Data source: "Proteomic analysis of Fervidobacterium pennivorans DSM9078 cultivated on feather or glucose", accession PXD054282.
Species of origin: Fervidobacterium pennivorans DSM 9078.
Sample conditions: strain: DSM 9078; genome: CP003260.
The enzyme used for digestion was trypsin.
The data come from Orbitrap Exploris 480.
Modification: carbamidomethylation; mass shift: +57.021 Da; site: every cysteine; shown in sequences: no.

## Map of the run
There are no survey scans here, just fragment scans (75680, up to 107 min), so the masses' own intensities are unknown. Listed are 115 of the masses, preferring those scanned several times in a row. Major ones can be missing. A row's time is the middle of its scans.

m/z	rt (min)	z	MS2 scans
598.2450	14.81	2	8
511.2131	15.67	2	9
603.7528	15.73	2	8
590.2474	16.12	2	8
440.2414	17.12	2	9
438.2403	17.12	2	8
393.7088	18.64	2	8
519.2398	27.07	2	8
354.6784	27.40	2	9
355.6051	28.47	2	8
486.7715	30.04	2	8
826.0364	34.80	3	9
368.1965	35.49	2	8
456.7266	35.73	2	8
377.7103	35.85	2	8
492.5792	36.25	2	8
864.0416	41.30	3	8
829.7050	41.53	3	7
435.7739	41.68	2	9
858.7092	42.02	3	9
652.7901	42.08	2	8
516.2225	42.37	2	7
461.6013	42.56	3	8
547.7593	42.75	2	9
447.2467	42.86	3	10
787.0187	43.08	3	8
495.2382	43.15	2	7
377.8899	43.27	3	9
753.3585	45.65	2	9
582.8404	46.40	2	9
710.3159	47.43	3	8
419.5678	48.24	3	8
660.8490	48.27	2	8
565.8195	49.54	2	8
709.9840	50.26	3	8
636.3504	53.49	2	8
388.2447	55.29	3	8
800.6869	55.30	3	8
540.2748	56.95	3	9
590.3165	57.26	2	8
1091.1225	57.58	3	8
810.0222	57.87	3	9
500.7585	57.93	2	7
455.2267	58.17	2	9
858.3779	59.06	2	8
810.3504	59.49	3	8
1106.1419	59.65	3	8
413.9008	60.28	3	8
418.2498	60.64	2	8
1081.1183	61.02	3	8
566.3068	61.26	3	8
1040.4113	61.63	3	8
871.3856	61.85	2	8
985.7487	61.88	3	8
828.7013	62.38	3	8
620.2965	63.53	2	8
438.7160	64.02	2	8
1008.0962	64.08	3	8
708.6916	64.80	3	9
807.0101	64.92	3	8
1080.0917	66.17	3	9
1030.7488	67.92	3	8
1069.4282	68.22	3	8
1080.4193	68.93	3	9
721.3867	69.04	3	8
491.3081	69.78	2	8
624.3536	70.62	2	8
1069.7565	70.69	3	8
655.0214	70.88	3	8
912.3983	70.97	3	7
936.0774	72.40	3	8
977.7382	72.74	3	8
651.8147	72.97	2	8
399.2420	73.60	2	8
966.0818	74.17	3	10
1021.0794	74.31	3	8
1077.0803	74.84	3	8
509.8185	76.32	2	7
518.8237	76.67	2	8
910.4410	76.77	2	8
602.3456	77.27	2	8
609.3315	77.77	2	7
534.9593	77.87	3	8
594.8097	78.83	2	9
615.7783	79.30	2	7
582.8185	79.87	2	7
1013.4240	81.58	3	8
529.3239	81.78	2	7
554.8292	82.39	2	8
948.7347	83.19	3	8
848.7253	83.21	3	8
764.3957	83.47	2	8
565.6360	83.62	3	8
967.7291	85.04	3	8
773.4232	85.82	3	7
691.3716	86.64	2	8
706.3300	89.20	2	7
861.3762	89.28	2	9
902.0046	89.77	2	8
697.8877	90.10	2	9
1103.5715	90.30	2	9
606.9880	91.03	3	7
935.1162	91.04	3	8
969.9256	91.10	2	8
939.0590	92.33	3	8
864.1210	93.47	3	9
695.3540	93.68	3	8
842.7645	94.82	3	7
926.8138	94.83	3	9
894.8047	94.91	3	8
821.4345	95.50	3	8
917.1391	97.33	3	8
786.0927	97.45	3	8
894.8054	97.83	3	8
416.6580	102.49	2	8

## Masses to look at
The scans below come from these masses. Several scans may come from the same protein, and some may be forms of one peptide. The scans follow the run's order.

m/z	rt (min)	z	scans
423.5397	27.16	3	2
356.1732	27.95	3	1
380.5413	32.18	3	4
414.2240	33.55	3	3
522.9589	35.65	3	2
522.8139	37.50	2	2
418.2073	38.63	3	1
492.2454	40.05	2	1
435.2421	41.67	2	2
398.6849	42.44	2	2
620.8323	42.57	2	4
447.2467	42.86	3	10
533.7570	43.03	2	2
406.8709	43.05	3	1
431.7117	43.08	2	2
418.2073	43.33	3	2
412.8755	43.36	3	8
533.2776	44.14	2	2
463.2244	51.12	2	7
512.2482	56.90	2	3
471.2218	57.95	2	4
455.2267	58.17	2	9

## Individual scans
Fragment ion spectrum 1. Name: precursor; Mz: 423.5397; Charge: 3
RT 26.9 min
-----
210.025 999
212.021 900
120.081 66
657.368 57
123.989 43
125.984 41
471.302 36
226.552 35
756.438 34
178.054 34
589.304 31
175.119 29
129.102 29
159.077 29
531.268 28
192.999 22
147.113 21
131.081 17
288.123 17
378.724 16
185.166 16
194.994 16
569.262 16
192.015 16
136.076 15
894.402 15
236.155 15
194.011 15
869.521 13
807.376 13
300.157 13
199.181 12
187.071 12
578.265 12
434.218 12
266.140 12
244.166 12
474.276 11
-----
What it could be:
  LGGFSW(diox)DKNGR (prob. 0.40)
  another sequence or form (prob. 0.60)
Identified fragments: 120.08 (immonium F); 175.12 (y1); 474.28 (y4); 569.26 (y10-H2O^2); 578.27 (y10^2); 589.30 (y5); 807.38 (y6); 894.40 (y7)

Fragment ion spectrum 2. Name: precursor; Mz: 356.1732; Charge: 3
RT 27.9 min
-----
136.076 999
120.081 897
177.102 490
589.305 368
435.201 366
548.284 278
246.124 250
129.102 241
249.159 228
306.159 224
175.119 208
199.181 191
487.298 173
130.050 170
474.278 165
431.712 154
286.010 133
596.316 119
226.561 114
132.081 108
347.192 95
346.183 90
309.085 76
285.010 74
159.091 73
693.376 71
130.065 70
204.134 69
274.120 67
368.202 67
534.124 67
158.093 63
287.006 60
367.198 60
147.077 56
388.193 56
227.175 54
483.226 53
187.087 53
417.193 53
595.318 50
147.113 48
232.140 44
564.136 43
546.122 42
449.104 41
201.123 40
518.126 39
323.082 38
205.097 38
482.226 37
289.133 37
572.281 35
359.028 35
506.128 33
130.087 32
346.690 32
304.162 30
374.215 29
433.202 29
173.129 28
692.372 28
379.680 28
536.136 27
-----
What it could be:
  GFSWDKNGR (prob. 0.99)
Identified fragments: 120.08 (immonium F); 158.09 (y1-NH3); 159.09 (immonium W); 175.12 (y1); 177.10 (a2); 187.09 (b2-H2O); 205.10 (b2); 232.14 (y2); 274.12 (b3-H2O); 346.18 (y3); 379.68 (y6-NH3^2); 388.19 (y6^2); 431.71 (y7^2); 474.28 (y4); 572.28 (y5-NH3); 589.31 (y5)

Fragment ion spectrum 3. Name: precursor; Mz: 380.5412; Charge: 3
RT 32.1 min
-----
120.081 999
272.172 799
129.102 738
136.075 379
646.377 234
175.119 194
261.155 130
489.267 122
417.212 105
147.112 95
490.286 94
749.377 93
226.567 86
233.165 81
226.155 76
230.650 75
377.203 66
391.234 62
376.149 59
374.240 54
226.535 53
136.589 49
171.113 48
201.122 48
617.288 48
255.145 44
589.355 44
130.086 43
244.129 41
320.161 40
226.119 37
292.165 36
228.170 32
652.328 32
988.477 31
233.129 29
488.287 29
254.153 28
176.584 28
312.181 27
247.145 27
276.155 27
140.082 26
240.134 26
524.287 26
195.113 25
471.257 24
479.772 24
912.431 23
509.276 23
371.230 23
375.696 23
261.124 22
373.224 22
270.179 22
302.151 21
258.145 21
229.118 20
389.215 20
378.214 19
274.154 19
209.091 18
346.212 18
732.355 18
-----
What it could be:
  VKYPYDLNK (prob. 0.99)
Identified fragments: 129.10 (y1-H2O); 130.09 (y1-NH3); 136.08 (immonium Y); 147.11 (y1); 228.17 (b2); 244.13 (y2-NH3); 261.16 (y2); 373.22 (b3-H2O); 374.24 (y3); 376.15 (internal PYD); 389.22 (internal KYP); 391.23 (b3); 471.26 (b4-NH3); 488.29 (b4); 489.27 (y4); 652.33 (y5); 732.36 (y6-NH3); 749.38 (y6)

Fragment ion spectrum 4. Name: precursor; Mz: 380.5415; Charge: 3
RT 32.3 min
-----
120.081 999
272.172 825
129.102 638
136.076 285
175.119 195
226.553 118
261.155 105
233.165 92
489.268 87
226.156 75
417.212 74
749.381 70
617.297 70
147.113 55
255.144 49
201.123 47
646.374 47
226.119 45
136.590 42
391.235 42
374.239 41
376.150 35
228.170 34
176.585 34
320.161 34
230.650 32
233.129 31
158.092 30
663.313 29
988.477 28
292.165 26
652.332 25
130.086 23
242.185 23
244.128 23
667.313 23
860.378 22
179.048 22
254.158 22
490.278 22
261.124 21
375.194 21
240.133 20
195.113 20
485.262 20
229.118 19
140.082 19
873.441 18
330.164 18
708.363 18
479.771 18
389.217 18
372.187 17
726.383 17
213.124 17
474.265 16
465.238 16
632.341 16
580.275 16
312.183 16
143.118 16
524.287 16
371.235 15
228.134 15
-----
The same precursor as scan 3 and at about the same time. Shared peaks include that scan's b2, b3, y1, y2, y3, y4, y5 and y6.
What it could be:
  VKYPYDLNK (prob. 0.99)
Identified fragments: 129.10 (y1-H2O); 130.09 (y1-NH3); 136.08 (immonium Y); 147.11 (y1); 228.17 (b2); 244.13 (y2-NH3); 261.16 (y2); 374.24 (y3); 375.19 (y6^2); 391.24 (b3); 489.27 (y4); 652.33 (y5); 749.38 (y6)

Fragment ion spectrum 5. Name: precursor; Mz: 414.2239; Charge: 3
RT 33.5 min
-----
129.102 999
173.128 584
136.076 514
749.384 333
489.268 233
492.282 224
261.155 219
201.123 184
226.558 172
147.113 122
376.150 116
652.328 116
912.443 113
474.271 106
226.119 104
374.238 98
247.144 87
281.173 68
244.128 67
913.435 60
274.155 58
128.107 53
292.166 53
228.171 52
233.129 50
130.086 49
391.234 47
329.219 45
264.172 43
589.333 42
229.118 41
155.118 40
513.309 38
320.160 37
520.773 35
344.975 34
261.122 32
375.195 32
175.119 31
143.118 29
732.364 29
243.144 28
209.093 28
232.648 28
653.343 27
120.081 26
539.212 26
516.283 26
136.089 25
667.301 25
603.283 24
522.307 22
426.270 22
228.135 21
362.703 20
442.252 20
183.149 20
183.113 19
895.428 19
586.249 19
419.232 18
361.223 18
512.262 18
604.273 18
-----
Compared with scan 4, this peptide measures about 101.05 Da heavier. The peaks in common include scan 4's y1, y2, y3, y4, y5, y6 and y6^2. Moved by the same mass: that scan's b2 to 329.22 (b3 here), b3 to 492.28 (b4 here).
What it could be:
  TVKYPYDLNK (prob. 0.99)
Identified fragments: 129.10 (y1-H2O); 130.09 (y1-NH3); 136.08 (immonium Y); 147.11 (y1); 173.13 (a2); 183.11 (b2-H2O); 201.12 (b2); 228.14 (internal LN); 228.17 (internal VK); 229.12 (internal DL); 233.13 (internal YP-CO); 243.14 (y2-H2O); 244.13 (y2-NH3); 261.12 (internal YP); 261.16 (y2); 264.17 (internal KY-CO); 292.17 (internal KY); 329.22 (b3); 374.24 (y3); 375.20 (y6^2); 376.15 (internal PYD); 391.23 (internal VKY); 474.27 (b4-H2O); 489.27 (y4); 492.28 (b4); 512.26 (y8-NH3^2); 520.77 (y8^2); 539.21 (internal YPYD); 589.33 (b5); 652.33 (y5); 732.36 (y6-NH3); 749.38 (y6); 895.43 (y7-NH3); 912.44 (y7)

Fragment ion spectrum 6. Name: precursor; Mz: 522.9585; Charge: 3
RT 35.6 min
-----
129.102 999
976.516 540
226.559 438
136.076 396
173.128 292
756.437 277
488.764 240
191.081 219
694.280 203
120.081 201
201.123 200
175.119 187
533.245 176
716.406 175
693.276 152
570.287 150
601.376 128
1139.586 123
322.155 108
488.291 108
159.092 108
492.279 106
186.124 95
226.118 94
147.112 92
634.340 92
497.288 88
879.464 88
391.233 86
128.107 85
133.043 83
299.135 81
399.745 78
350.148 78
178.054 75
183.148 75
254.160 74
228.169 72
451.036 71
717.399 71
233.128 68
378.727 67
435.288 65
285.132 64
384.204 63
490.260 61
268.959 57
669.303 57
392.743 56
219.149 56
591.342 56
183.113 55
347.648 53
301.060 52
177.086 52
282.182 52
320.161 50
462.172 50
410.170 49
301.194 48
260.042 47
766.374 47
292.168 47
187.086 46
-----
What it could be:
  VTVKYPYDLNKAR (prob. 0.99)
Identified fragments: 136.08 (immonium Y); 173.13 (a2); 175.12 (y1); 183.11 (b2-H2O); 201.12 (b2); 282.18 (b3-H2O); 301.19 (y5^2); 391.23 (internal VKY); 488.29 (y4); 488.76 (y8^2); 492.28 (internal TVKY); 570.29 (y9^2); 591.34 (b5); 601.38 (y5); 634.34 (y10^2); 716.41 (y6); 879.46 (y7); 976.52 (y8); 1139.59 (y9)

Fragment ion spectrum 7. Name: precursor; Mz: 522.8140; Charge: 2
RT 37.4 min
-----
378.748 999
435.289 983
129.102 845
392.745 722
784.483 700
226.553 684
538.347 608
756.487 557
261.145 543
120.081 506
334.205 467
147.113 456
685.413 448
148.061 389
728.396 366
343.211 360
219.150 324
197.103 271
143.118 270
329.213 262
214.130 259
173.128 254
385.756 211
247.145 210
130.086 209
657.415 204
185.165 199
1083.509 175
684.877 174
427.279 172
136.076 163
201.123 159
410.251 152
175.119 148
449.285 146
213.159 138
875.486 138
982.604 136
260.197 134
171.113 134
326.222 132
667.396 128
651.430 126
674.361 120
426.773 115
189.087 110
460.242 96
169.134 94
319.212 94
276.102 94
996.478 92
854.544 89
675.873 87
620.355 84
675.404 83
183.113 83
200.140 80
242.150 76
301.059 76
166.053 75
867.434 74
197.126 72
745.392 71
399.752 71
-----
What it could be:
  GRPVKFVIE (prob. 0.99)
Identified fragments: 120.08 (immonium F); 148.06 (y1); 197.10 (b2-NH3); 214.13 (b2); 261.15 (y2); 334.21 (b6-H2O^2); 343.21 (b6^2); 392.75 (b7^2); 410.25 (b4); 449.29 (b8^2); 538.35 (b5); 657.42 (a6); 685.41 (b6); 756.49 (a7); 784.48 (b7)

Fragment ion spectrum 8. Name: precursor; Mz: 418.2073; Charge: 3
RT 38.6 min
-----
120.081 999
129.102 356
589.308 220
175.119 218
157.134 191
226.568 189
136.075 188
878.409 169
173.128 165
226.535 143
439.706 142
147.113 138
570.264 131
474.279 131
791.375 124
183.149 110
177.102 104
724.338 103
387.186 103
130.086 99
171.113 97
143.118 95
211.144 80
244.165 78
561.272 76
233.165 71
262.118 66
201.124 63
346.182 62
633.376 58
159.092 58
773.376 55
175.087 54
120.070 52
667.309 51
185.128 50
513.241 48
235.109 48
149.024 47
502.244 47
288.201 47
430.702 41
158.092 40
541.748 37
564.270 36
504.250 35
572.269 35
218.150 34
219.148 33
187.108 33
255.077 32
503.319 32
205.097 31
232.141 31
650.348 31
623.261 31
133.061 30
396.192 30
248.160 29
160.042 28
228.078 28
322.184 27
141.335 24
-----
Relative to scan 2, the neutral mass is about 186.10 Da heavier. Shared peaks include that scan's y1, y2, y3, y4 and y5.
What it could be:
  LGGFSW(ox)DKNGR (prob. 0.90)
Identified fragments: 120.08 (immonium F); 143.12 (a2); 158.09 (y1-NH3); 159.09 (immonium W); 171.11 (b2); 175.12 (y1); 177.10 (internal GF-CO); 205.10 (internal GF); 232.14 (y2); 235.11 (internal FS); 262.12 (internal GGF); 346.18 (y3); 387.19 (y6-H2O^2); 396.19 (y6^2); 430.70 (y7-H2O^2); 439.71 (y7^2); 474.28 (y4); 513.24 (y8^2); 541.75 (y9^2); 570.26 (y10^2); 572.27 (y5-NH3); 589.31 (y5); 773.38 (y6-H2O); 791.38 (y6); 878.41 (y7)

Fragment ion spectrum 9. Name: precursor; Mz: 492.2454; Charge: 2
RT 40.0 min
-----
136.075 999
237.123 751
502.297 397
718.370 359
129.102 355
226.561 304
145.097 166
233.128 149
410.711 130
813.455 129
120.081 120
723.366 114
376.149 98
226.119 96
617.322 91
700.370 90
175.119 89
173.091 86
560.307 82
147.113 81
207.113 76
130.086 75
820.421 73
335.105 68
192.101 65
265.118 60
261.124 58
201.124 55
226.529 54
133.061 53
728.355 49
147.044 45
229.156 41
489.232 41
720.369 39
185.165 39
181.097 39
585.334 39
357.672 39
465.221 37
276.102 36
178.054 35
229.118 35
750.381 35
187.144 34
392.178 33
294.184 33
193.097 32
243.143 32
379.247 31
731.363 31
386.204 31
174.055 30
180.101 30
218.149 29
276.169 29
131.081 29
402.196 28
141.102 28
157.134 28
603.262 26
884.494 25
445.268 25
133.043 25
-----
What it could be:
  YPYDLNKA (prob. 0.75)
  another sequence or form (prob. 0.25)
Identified fragments: 136.08 (immonium Y); 201.12 (y2-NH3); 218.15 (y2); 233.13 (a2); 261.12 (b2); 376.15 (internal PYD); 392.18 (internal YDL); 402.20 (y7-NH3^2); 410.71 (y7^2); 445.27 (y4); 489.23 (internal PYDL); 560.31 (y5); 723.37 (y6); 820.42 (y7)

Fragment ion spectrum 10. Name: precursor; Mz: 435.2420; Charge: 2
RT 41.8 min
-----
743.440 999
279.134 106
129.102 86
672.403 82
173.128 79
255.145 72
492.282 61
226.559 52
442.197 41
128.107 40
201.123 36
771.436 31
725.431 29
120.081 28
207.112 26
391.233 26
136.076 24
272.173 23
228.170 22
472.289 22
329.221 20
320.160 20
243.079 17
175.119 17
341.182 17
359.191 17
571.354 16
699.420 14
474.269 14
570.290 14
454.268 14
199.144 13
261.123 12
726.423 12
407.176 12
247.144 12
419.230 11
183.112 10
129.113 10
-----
Relative to scan 6, the neutral mass is about 697.38 Da lighter. Recurring here: scan 6's b2. Shifted by that mass: that scan's y8 to 279.13 (y2 here), y9 to 442.20 (y3 here).
What it could be:
  VTVKYPY (prob. 0.65)
  another sequence or form (prob. 0.35)
Identified fragments: 136.08 (immonium Y); 173.13 (a2); 183.11 (b2-H2O); 201.12 (b2); 261.12 (y2-H2O); 279.13 (y2); 442.20 (y3); 570.29 (y4)

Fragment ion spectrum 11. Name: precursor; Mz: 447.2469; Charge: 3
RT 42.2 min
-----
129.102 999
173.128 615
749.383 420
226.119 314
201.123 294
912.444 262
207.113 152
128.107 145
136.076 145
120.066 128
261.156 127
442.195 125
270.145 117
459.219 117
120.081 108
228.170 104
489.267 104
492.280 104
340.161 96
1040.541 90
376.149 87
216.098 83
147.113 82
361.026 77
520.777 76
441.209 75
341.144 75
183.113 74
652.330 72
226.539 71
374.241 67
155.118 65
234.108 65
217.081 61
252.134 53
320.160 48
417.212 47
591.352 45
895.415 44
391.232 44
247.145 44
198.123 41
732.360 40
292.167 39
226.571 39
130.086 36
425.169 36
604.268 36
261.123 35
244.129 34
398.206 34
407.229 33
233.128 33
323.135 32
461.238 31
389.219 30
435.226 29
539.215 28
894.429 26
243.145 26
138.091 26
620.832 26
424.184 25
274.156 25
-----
Compared with scan 5, the neutral mass is about 99.07 Da heavier. The peaks in common include that scan's y1, y2, y3, y4, y5, y6, y7 and y8^2. Moved by the same mass: scan 5's b4 to 591.35 (b5 here).
What it could be:
  VTVKYPYDLNK (prob. 0.99)
Identified fragments: 129.10 (y1-H2O); 130.09 (y1-NH3); 136.08 (immonium Y); 147.11 (y1); 173.13 (a2); 183.11 (b2-H2O); 201.12 (b2); 228.17 (internal VK); 233.13 (internal YP-CO); 243.15 (y2-H2O); 244.13 (y2-NH3); 261.12 (internal YP); 261.16 (y2); 292.17 (internal KY); 374.24 (y3); 376.15 (internal PYD); 389.22 (internal KYP); 391.23 (internal VKY); 424.18 (internal YPY); 489.27 (y4); 492.28 (internal TVKY); 520.78 (y8^2); 539.22 (internal YPYD); 591.35 (b5); 620.83 (y10^2); 652.33 (y5); 732.36 (y6-NH3); 749.38 (y6); 894.43 (y7-H2O); 895.42 (y7-NH3); 912.44 (y7); 1040.54 (y8)

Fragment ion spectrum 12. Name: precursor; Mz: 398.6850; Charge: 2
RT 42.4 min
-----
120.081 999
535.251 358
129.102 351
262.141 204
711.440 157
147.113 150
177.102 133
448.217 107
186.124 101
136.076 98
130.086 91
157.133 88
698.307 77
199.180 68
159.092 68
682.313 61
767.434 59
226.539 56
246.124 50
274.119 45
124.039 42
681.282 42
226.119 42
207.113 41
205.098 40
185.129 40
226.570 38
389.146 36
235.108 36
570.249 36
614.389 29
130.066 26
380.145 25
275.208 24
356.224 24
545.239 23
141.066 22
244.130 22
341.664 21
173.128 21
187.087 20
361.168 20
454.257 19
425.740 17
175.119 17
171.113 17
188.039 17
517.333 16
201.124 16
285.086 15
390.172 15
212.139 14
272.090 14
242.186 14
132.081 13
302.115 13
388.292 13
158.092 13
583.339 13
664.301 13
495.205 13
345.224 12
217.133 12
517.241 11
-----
What it could be:
  GGFSWDK (prob. 0.99)
Identified fragments: 120.08 (immonium F); 129.10 (y1-H2O); 130.09 (y1-NH3); 147.11 (y1); 159.09 (immonium W); 177.10 (internal GF-CO); 205.10 (internal GF); 207.11 (internal FS-CO); 235.11 (internal FS); 244.13 (y2-H2O); 246.12 (internal SW-CO); 262.14 (y2); 274.12 (internal SW); 302.12 (internal WD); 341.66 (y5^2); 361.17 (y6-H2O^2); 389.15 (internal SWD); 390.17 (precursor-NH3^2); 448.22 (y3); 517.24 (y4-H2O); 535.25 (y4); 664.30 (y5-H2O); 682.31 (y5)

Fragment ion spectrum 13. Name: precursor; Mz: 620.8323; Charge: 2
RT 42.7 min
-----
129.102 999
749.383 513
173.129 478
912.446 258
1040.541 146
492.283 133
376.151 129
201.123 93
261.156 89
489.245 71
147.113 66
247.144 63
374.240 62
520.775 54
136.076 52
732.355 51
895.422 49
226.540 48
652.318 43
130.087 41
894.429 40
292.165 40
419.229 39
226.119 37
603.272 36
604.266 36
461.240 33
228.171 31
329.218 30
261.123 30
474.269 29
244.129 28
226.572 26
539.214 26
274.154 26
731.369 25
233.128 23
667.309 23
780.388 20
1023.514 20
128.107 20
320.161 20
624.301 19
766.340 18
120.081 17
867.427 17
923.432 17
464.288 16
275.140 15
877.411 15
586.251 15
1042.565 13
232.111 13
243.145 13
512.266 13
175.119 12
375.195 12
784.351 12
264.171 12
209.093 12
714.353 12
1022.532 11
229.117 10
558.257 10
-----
Same neutral mass as scan 5, at another charge, but 9 min later. Recurring here: scan 5's b4, y1, y2, y3, y6, y6^2, y7 and y8^2.
What it could be:
  TVKYPYDLNK (prob. 0.99)
Identified fragments: 129.10 (y1-H2O); 130.09 (y1-NH3); 136.08 (immonium Y); 147.11 (y1); 173.13 (a2); 201.12 (b2); 228.17 (internal VK); 229.12 (internal DL); 233.13 (internal YP-CO); 243.15 (y2-H2O); 244.13 (y2-NH3); 261.12 (internal YP); 261.16 (y2); 264.17 (internal KY-CO); 292.17 (internal KY); 329.22 (b3); 374.24 (y3); 375.20 (y6^2); 376.15 (internal PYD); 464.29 (a4); 474.27 (b4-H2O); 492.28 (b4); 512.27 (y8-NH3^2); 520.78 (y8^2); 539.21 (internal YPYD); 731.37 (y6-H2O); 732.36 (y6-NH3); 749.38 (y6); 867.43 (b7); 894.43 (y7-H2O); 895.42 (y7-NH3); 912.45 (y7); 1022.53 (y8-H2O); 1023.51 (y8-NH3); 1040.54 (y8)

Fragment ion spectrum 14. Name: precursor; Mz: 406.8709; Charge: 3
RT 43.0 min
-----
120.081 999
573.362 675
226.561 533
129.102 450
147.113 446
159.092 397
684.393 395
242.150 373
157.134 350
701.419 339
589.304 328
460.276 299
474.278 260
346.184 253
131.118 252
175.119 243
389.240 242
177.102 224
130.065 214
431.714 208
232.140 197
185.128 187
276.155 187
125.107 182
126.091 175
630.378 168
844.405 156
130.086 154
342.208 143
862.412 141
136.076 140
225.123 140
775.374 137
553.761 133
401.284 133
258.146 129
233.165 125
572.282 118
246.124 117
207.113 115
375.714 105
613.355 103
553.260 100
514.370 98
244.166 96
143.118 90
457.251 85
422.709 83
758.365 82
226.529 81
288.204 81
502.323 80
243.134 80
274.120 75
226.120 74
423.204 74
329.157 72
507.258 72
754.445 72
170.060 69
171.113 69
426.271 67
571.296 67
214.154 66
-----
What it could be: not identified

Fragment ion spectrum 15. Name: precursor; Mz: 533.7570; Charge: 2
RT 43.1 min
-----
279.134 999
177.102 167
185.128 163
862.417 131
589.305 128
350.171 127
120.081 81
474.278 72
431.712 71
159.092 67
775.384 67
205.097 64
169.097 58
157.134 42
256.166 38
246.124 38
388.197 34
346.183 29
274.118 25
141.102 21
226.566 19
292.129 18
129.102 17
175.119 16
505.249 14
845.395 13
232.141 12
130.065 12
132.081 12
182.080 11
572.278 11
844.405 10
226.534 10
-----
The same neutral mass as scan 2, in a different charge state, but 15 min later. The peaks in common include scan 2's b2, y1, y2, y3, y4, y5, y6^2 and y7^2.
What it could be:
  GFSWDKNGR (prob. 0.99)
Identified fragments: 120.08 (immonium F); 159.09 (immonium W); 175.12 (y1); 177.10 (a2); 205.10 (b2); 232.14 (y2); 274.12 (b3-H2O); 292.13 (b3); 346.18 (y3); 388.20 (y6^2); 431.71 (y7^2); 474.28 (y4); 505.25 (y8^2); 572.28 (y5-NH3); 589.31 (y5); 775.38 (y6); 844.41 (y7-H2O); 845.40 (y7-NH3); 862.42 (y7)

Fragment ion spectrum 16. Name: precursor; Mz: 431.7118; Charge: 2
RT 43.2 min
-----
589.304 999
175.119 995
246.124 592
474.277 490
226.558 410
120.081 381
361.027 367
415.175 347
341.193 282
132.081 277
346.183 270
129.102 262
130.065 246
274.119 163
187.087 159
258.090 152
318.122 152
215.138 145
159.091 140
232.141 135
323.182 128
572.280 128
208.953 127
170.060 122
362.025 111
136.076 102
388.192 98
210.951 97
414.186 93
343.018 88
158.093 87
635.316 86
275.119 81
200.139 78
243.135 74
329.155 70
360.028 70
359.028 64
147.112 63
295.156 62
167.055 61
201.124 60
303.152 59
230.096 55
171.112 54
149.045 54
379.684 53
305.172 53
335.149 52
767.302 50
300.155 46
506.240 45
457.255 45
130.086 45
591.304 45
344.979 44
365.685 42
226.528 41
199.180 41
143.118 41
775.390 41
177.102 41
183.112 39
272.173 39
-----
Compared with scan 2, this peptide measures about 204.09 Da lighter. Shared peaks include that scan's y1, y2, y3, y4, y5 and y6^2.
What it could be:
  SWDKNGR (prob. 0.99)
Identified fragments: 158.09 (y1-NH3); 159.09 (immonium W); 175.12 (y1); 232.14 (y2); 246.12 (a2); 274.12 (b2); 295.16 (y5^2); 329.16 (y3-NH3); 346.18 (y3); 379.68 (y6-NH3^2); 388.19 (y6^2); 457.26 (y4-NH3); 474.28 (y4); 572.28 (y5-NH3); 589.30 (y5); 775.39 (y6)

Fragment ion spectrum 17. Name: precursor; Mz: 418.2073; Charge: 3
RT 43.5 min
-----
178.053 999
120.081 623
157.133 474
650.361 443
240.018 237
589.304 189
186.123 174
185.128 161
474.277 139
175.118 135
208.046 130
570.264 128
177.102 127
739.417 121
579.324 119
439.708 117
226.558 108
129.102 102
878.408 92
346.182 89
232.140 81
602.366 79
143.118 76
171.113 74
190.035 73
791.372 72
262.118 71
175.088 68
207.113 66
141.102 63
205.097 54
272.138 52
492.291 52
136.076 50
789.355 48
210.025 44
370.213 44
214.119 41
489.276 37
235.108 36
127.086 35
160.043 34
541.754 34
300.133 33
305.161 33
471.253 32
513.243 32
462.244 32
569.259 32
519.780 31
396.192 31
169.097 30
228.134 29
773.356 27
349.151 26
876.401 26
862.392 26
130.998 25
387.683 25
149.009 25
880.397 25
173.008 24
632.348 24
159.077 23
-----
The same precursor as scan 8, but 5 min later. Recurring here: scan 8's y5, y6, y6^2, y7, y7^2, y8^2, y9^2 and y10^2.
What it could be:
  LGGFSW(ox)DKNGR (prob. 0.90)
Identified fragments: 120.08 (immonium F); 143.12 (a2); 171.11 (b2); 175.12 (y1); 228.13 (b3); 232.14 (y2); 262.12 (internal GGF); 346.18 (y3); 349.15 (internal GGFS); 387.68 (y6-NH3^2); 396.19 (y6^2); 439.71 (y7^2); 474.28 (y4); 513.24 (y8^2); 541.75 (y9^2); 570.26 (y10^2); 589.30 (y5); 791.37 (y6); 878.41 (y7)

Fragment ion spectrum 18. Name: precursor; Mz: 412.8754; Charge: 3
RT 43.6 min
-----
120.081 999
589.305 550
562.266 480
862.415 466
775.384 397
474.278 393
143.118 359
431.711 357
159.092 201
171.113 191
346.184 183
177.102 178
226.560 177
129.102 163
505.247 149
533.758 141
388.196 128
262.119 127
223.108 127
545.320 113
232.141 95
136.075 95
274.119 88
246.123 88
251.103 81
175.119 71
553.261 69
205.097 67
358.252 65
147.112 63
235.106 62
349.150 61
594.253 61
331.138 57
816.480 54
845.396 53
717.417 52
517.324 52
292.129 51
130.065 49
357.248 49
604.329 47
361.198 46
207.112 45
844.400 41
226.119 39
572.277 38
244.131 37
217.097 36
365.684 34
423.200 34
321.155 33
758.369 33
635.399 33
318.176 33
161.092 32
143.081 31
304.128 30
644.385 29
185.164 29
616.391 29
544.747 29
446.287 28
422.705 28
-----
Against scan 8, the neutral mass is about 16.00 Da lighter. Recurring here: scan 8's b2, y1, y2, y3, y4 and y5. Shifted by that mass, divided by the ion's charge: that scan's y6 to 775.38, y6^2 to 388.20, y7 to 862.42, y7^2 to 431.71, y8^2 to 505.25.
What it could be:
  LGGFSWDKNGR (prob. 0.99)
Identified fragments: 120.08 (immonium F); 143.12 (a2); 159.09 (immonium W); 171.11 (b2); 175.12 (y1); 177.10 (internal GF-CO); 205.10 (internal GF); 207.11 (internal FS-CO); 217.10 (internal FS-H2O); 232.14 (y2); 235.11 (internal FS); 244.13 (internal DK); 246.12 (internal SW-CO); 262.12 (internal GGF); 274.12 (internal SW); 292.13 (internal GFS); 346.18 (y3); 349.15 (internal GGFS); 388.20 (y6^2); 422.71 (y7-H2O^2); 423.20 (y7-NH3^2); 431.71 (y7^2); 474.28 (y4); 505.25 (y8^2); 533.76 (y9^2); 553.26 (y10-H2O^2); 562.27 (y10^2); 572.28 (y5-NH3); 589.31 (y5); 775.38 (y6); 844.40 (y7-H2O); 845.40 (y7-NH3); 862.42 (y7)

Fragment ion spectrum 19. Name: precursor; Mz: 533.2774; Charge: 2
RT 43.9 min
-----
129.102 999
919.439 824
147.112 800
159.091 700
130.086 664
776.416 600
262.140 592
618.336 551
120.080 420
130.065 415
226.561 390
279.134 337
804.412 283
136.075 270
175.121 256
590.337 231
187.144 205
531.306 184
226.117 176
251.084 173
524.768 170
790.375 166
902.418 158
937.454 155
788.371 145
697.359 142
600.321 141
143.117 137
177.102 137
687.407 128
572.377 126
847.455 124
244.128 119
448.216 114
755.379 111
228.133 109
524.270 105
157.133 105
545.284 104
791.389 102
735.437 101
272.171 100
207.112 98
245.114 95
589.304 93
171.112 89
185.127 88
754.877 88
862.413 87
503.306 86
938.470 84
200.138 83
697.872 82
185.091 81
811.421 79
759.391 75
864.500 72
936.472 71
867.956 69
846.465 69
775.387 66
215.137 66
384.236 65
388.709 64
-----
Relative to scan 12, this peptide measures about 269.18 Da heavier. The peaks in common include that scan's y1, y2 and y3.
What it could be:
  RLGGFSWDK (prob. 0.99)
Identified fragments: 120.08 (immonium F); 129.10 (y1-H2O); 130.09 (y1-NH3); 143.12 (internal LG-CO); 147.11 (y1); 159.09 (immonium W); 171.11 (internal LG); 228.13 (internal LGG); 244.13 (y2-H2O); 245.11 (y2-NH3); 262.14 (y2); 384.24 (b4); 448.22 (y3); 503.31 (a5); 524.27 (precursor-H2O^2); 524.77 (precursor-NH3^2); 531.31 (b5); 590.34 (a6); 600.32 (b6-H2O); 618.34 (b6); 776.42 (a7); 804.41 (b7); 902.42 (b8-NH3); 919.44 (b8)

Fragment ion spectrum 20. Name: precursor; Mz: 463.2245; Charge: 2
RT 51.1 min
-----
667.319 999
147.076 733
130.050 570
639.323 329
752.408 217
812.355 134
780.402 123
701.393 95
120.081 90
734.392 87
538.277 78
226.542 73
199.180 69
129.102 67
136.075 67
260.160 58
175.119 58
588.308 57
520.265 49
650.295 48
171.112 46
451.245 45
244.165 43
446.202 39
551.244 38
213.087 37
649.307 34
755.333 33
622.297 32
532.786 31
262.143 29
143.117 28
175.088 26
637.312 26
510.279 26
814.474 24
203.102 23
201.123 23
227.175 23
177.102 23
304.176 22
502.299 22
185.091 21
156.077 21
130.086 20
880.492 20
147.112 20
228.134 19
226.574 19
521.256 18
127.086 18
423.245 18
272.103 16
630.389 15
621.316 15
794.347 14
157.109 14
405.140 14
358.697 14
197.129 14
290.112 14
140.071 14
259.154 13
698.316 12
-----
What it could be:
  LGGFSW(ox)DK (prob. 0.40)
  another sequence or form (prob. 0.60)
Identified fragments: 120.08 (immonium F); 129.10 (y1-H2O); 130.09 (y1-NH3); 143.12 (a2); 147.11 (y1); 171.11 (b2); 228.13 (b3); 446.20 (y3-H2O); 551.24 (y4); 698.32 (y5); 755.33 (y6); 794.35 (y7-H2O); 812.36 (y7)

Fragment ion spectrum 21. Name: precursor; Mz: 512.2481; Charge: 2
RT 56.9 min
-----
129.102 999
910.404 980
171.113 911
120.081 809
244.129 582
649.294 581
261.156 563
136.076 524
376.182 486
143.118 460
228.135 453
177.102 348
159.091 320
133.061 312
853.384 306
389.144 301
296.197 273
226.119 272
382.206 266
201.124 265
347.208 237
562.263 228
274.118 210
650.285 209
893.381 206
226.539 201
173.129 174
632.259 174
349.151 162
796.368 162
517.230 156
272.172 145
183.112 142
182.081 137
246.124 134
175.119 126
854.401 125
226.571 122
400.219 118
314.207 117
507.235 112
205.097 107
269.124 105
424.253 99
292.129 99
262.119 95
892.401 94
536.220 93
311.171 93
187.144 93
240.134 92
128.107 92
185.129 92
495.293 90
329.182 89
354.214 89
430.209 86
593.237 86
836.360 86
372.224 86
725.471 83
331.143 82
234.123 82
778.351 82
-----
Against scan 18, the neutral mass is about 213.12 Da lighter. The peaks in common include scan 18's b2. Shifted by that mass: that scan's y3 to 133.06 (y1 here), y4 to 261.16 (y2 here), y5 to 376.18 (y3 here), y6 to 562.26 (y4 here), y7 to 649.29 (y5 here).
What it could be:
  LGGFSWDKN (prob. 0.99)
Identified fragments: 120.08 (immonium F); 133.06 (y1); 143.12 (a2); 159.09 (immonium W); 171.11 (b2); 177.10 (internal GF-CO); 205.10 (internal GF); 228.14 (b3); 244.13 (y2-NH3); 246.12 (internal SW-CO); 261.16 (y2); 262.12 (internal GGF); 274.12 (internal SW); 292.13 (internal GFS); 349.15 (internal GGFS); 376.18 (y3); 389.14 (internal SWD); 430.21 (internal WDK); 562.26 (y4); 649.29 (y5); 778.35 (y6-H2O); 796.37 (y6); 836.36 (y7-NH3); 853.38 (y7); 892.40 (y8-H2O); 893.38 (y8-NH3); 910.40 (y8)

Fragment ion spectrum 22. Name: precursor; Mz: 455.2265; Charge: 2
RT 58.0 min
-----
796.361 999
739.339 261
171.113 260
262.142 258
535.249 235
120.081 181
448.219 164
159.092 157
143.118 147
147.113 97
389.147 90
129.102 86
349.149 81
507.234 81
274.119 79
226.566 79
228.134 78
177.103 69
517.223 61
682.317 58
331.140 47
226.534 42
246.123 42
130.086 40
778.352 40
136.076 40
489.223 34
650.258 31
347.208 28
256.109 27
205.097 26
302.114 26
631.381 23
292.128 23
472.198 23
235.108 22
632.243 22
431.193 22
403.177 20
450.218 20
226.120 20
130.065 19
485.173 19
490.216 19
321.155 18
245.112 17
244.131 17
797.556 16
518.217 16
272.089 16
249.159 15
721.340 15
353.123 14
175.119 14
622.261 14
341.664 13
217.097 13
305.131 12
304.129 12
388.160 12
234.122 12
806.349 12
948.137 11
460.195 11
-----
Compared with scan 12, this peptide measures about 113.08 Da heavier. Recurring here: scan 12's y1, y2, y3, y4, y5 and y5^2.
What it could be:
  LGGFSWDK (prob. 0.99)
Identified fragments: 120.08 (immonium F); 129.10 (y1-H2O); 130.09 (y1-NH3); 143.12 (a2); 147.11 (y1); 159.09 (immonium W); 171.11 (b2); 177.10 (internal GF-CO); 205.10 (internal GF); 217.10 (internal FS-H2O); 228.13 (b3); 235.11 (internal FS); 244.13 (y2-H2O); 245.11 (y2-NH3); 246.12 (internal SW-CO); 256.11 (internal SW-H2O); 262.14 (y2); 274.12 (internal SW); 292.13 (internal GFS); 302.11 (internal WD); 341.66 (y5^2); 349.15 (internal GGFS); 389.15 (internal SWD); 431.19 (y3-NH3); 448.22 (y3); 535.25 (y4); 682.32 (y5); 739.34 (y6); 778.35 (y7-H2O); 796.36 (y7)

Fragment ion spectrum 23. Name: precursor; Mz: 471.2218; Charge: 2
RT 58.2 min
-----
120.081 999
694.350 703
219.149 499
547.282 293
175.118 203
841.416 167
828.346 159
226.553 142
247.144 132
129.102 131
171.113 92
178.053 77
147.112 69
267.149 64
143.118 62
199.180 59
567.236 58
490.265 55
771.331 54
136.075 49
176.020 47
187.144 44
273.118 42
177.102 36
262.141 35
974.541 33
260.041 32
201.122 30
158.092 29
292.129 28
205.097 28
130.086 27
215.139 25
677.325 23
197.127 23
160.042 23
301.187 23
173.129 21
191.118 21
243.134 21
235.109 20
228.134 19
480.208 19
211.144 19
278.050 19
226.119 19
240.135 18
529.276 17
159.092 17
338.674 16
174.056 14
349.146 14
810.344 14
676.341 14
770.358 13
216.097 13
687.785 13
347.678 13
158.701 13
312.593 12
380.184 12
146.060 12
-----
Compared with scan 22, this peptide measures about 31.99 Da heavier. The peaks in common include that scan's b2, b3, y1 and y2. Moved by the same mass: scan 22's y3 to 480.21, y4 to 567.24, y6 to 771.33, y7 to 828.35.
What it could be:
  LGGFSW(diox)DK (prob. 0.75)
  another sequence or form (prob. 0.25)
Identified fragments: 120.08 (immonium F); 129.10 (y1-H2O); 130.09 (y1-NH3); 143.12 (a2); 147.11 (y1); 159.09 (immonium W); 171.11 (b2); 228.13 (b3); 262.14 (y2); 292.13 (internal GFS); 349.15 (y5-NH3^2); 480.21 (y3); 567.24 (y4); 771.33 (y6); 810.34 (y7-H2O); 828.35 (y7)

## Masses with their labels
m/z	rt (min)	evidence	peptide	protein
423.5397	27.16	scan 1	LGGFSW(diox)DKNGR (only a guess)	ABC-type dipeptide transport system, periplasmic component (H9UEE5), if the peptide is right
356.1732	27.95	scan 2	GFSWDKNGR	ABC-type dipeptide transport system, periplasmic component (H9UEE5)
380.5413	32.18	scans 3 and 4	VKYPYDLNK	ABC-type dipeptide transport system, periplasmic component (H9UEE5)
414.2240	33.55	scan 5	TVKYPYDLNK	ABC-type dipeptide transport system, periplasmic component (H9UEE5)
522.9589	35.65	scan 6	VTVKYPYDLNKAR	ABC-type dipeptide transport system, periplasmic component (H9UEE5)
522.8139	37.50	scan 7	GRPVKFVIE	ABC-type dipeptide transport system, periplasmic component (H9UEE5)
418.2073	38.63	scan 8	LGGFSW(ox)DKNGR	ABC-type dipeptide transport system, periplasmic component (H9UEE5)
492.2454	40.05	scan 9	YPYDLNKA (uncertain)	ABC-type dipeptide transport system, periplasmic component (H9UEE5), if the peptide is right
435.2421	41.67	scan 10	VTVKYPY (uncertain)	ABC-type dipeptide transport system, periplasmic component (H9UEE5), if the peptide is right
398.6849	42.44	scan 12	GGFSWDK	ABC-type dipeptide transport system, periplasmic component (H9UEE5)
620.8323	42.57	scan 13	TVKYPYDLNK	ABC-type dipeptide transport system, periplasmic component (H9UEE5)
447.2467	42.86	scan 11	VTVKYPYDLNK	ABC-type dipeptide transport system, periplasmic component (H9UEE5)
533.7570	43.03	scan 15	GFSWDKNGR	ABC-type dipeptide transport system, periplasmic component (H9UEE5)
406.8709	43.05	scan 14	unknown	-
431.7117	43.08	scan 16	SWDKNGR	ABC-type dipeptide transport system, periplasmic component (H9UEE5)
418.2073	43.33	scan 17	LGGFSW(ox)DKNGR	ABC-type dipeptide transport system, periplasmic component (H9UEE5)
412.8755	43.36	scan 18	LGGFSWDKNGR	ABC-type dipeptide transport system, periplasmic component (H9UEE5)
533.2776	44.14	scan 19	RLGGFSWDK	ABC-type dipeptide transport system, periplasmic component (H9UEE5)
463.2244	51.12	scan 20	LGGFSW(ox)DK (only a guess)	ABC-type dipeptide transport system, periplasmic component (H9UEE5), if the peptide is right
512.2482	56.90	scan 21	LGGFSWDKN	ABC-type dipeptide transport system, periplasmic component (H9UEE5)
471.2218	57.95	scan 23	LGGFSW(diox)DK (uncertain)	ABC-type dipeptide transport system, periplasmic component (H9UEE5), if the peptide is right
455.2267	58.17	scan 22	LGGFSWDK	ABC-type dipeptide transport system, periplasmic component (H9UEE5)

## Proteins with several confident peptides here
- Scans 2, 3, 4, 5, 6, 7, 8, 11, 12, 13, 15, 16, 17, 18, 19, 21 and 22: 12 peptides of ABC-type dipeptide transport system, periplasmic component (Ferpe_1837, H9UEE5). These scans cover residues 366-378, 382-393 and 399-407 of its 577 residues. Scans 1, 9, 10, 20 and 23 may belong here too.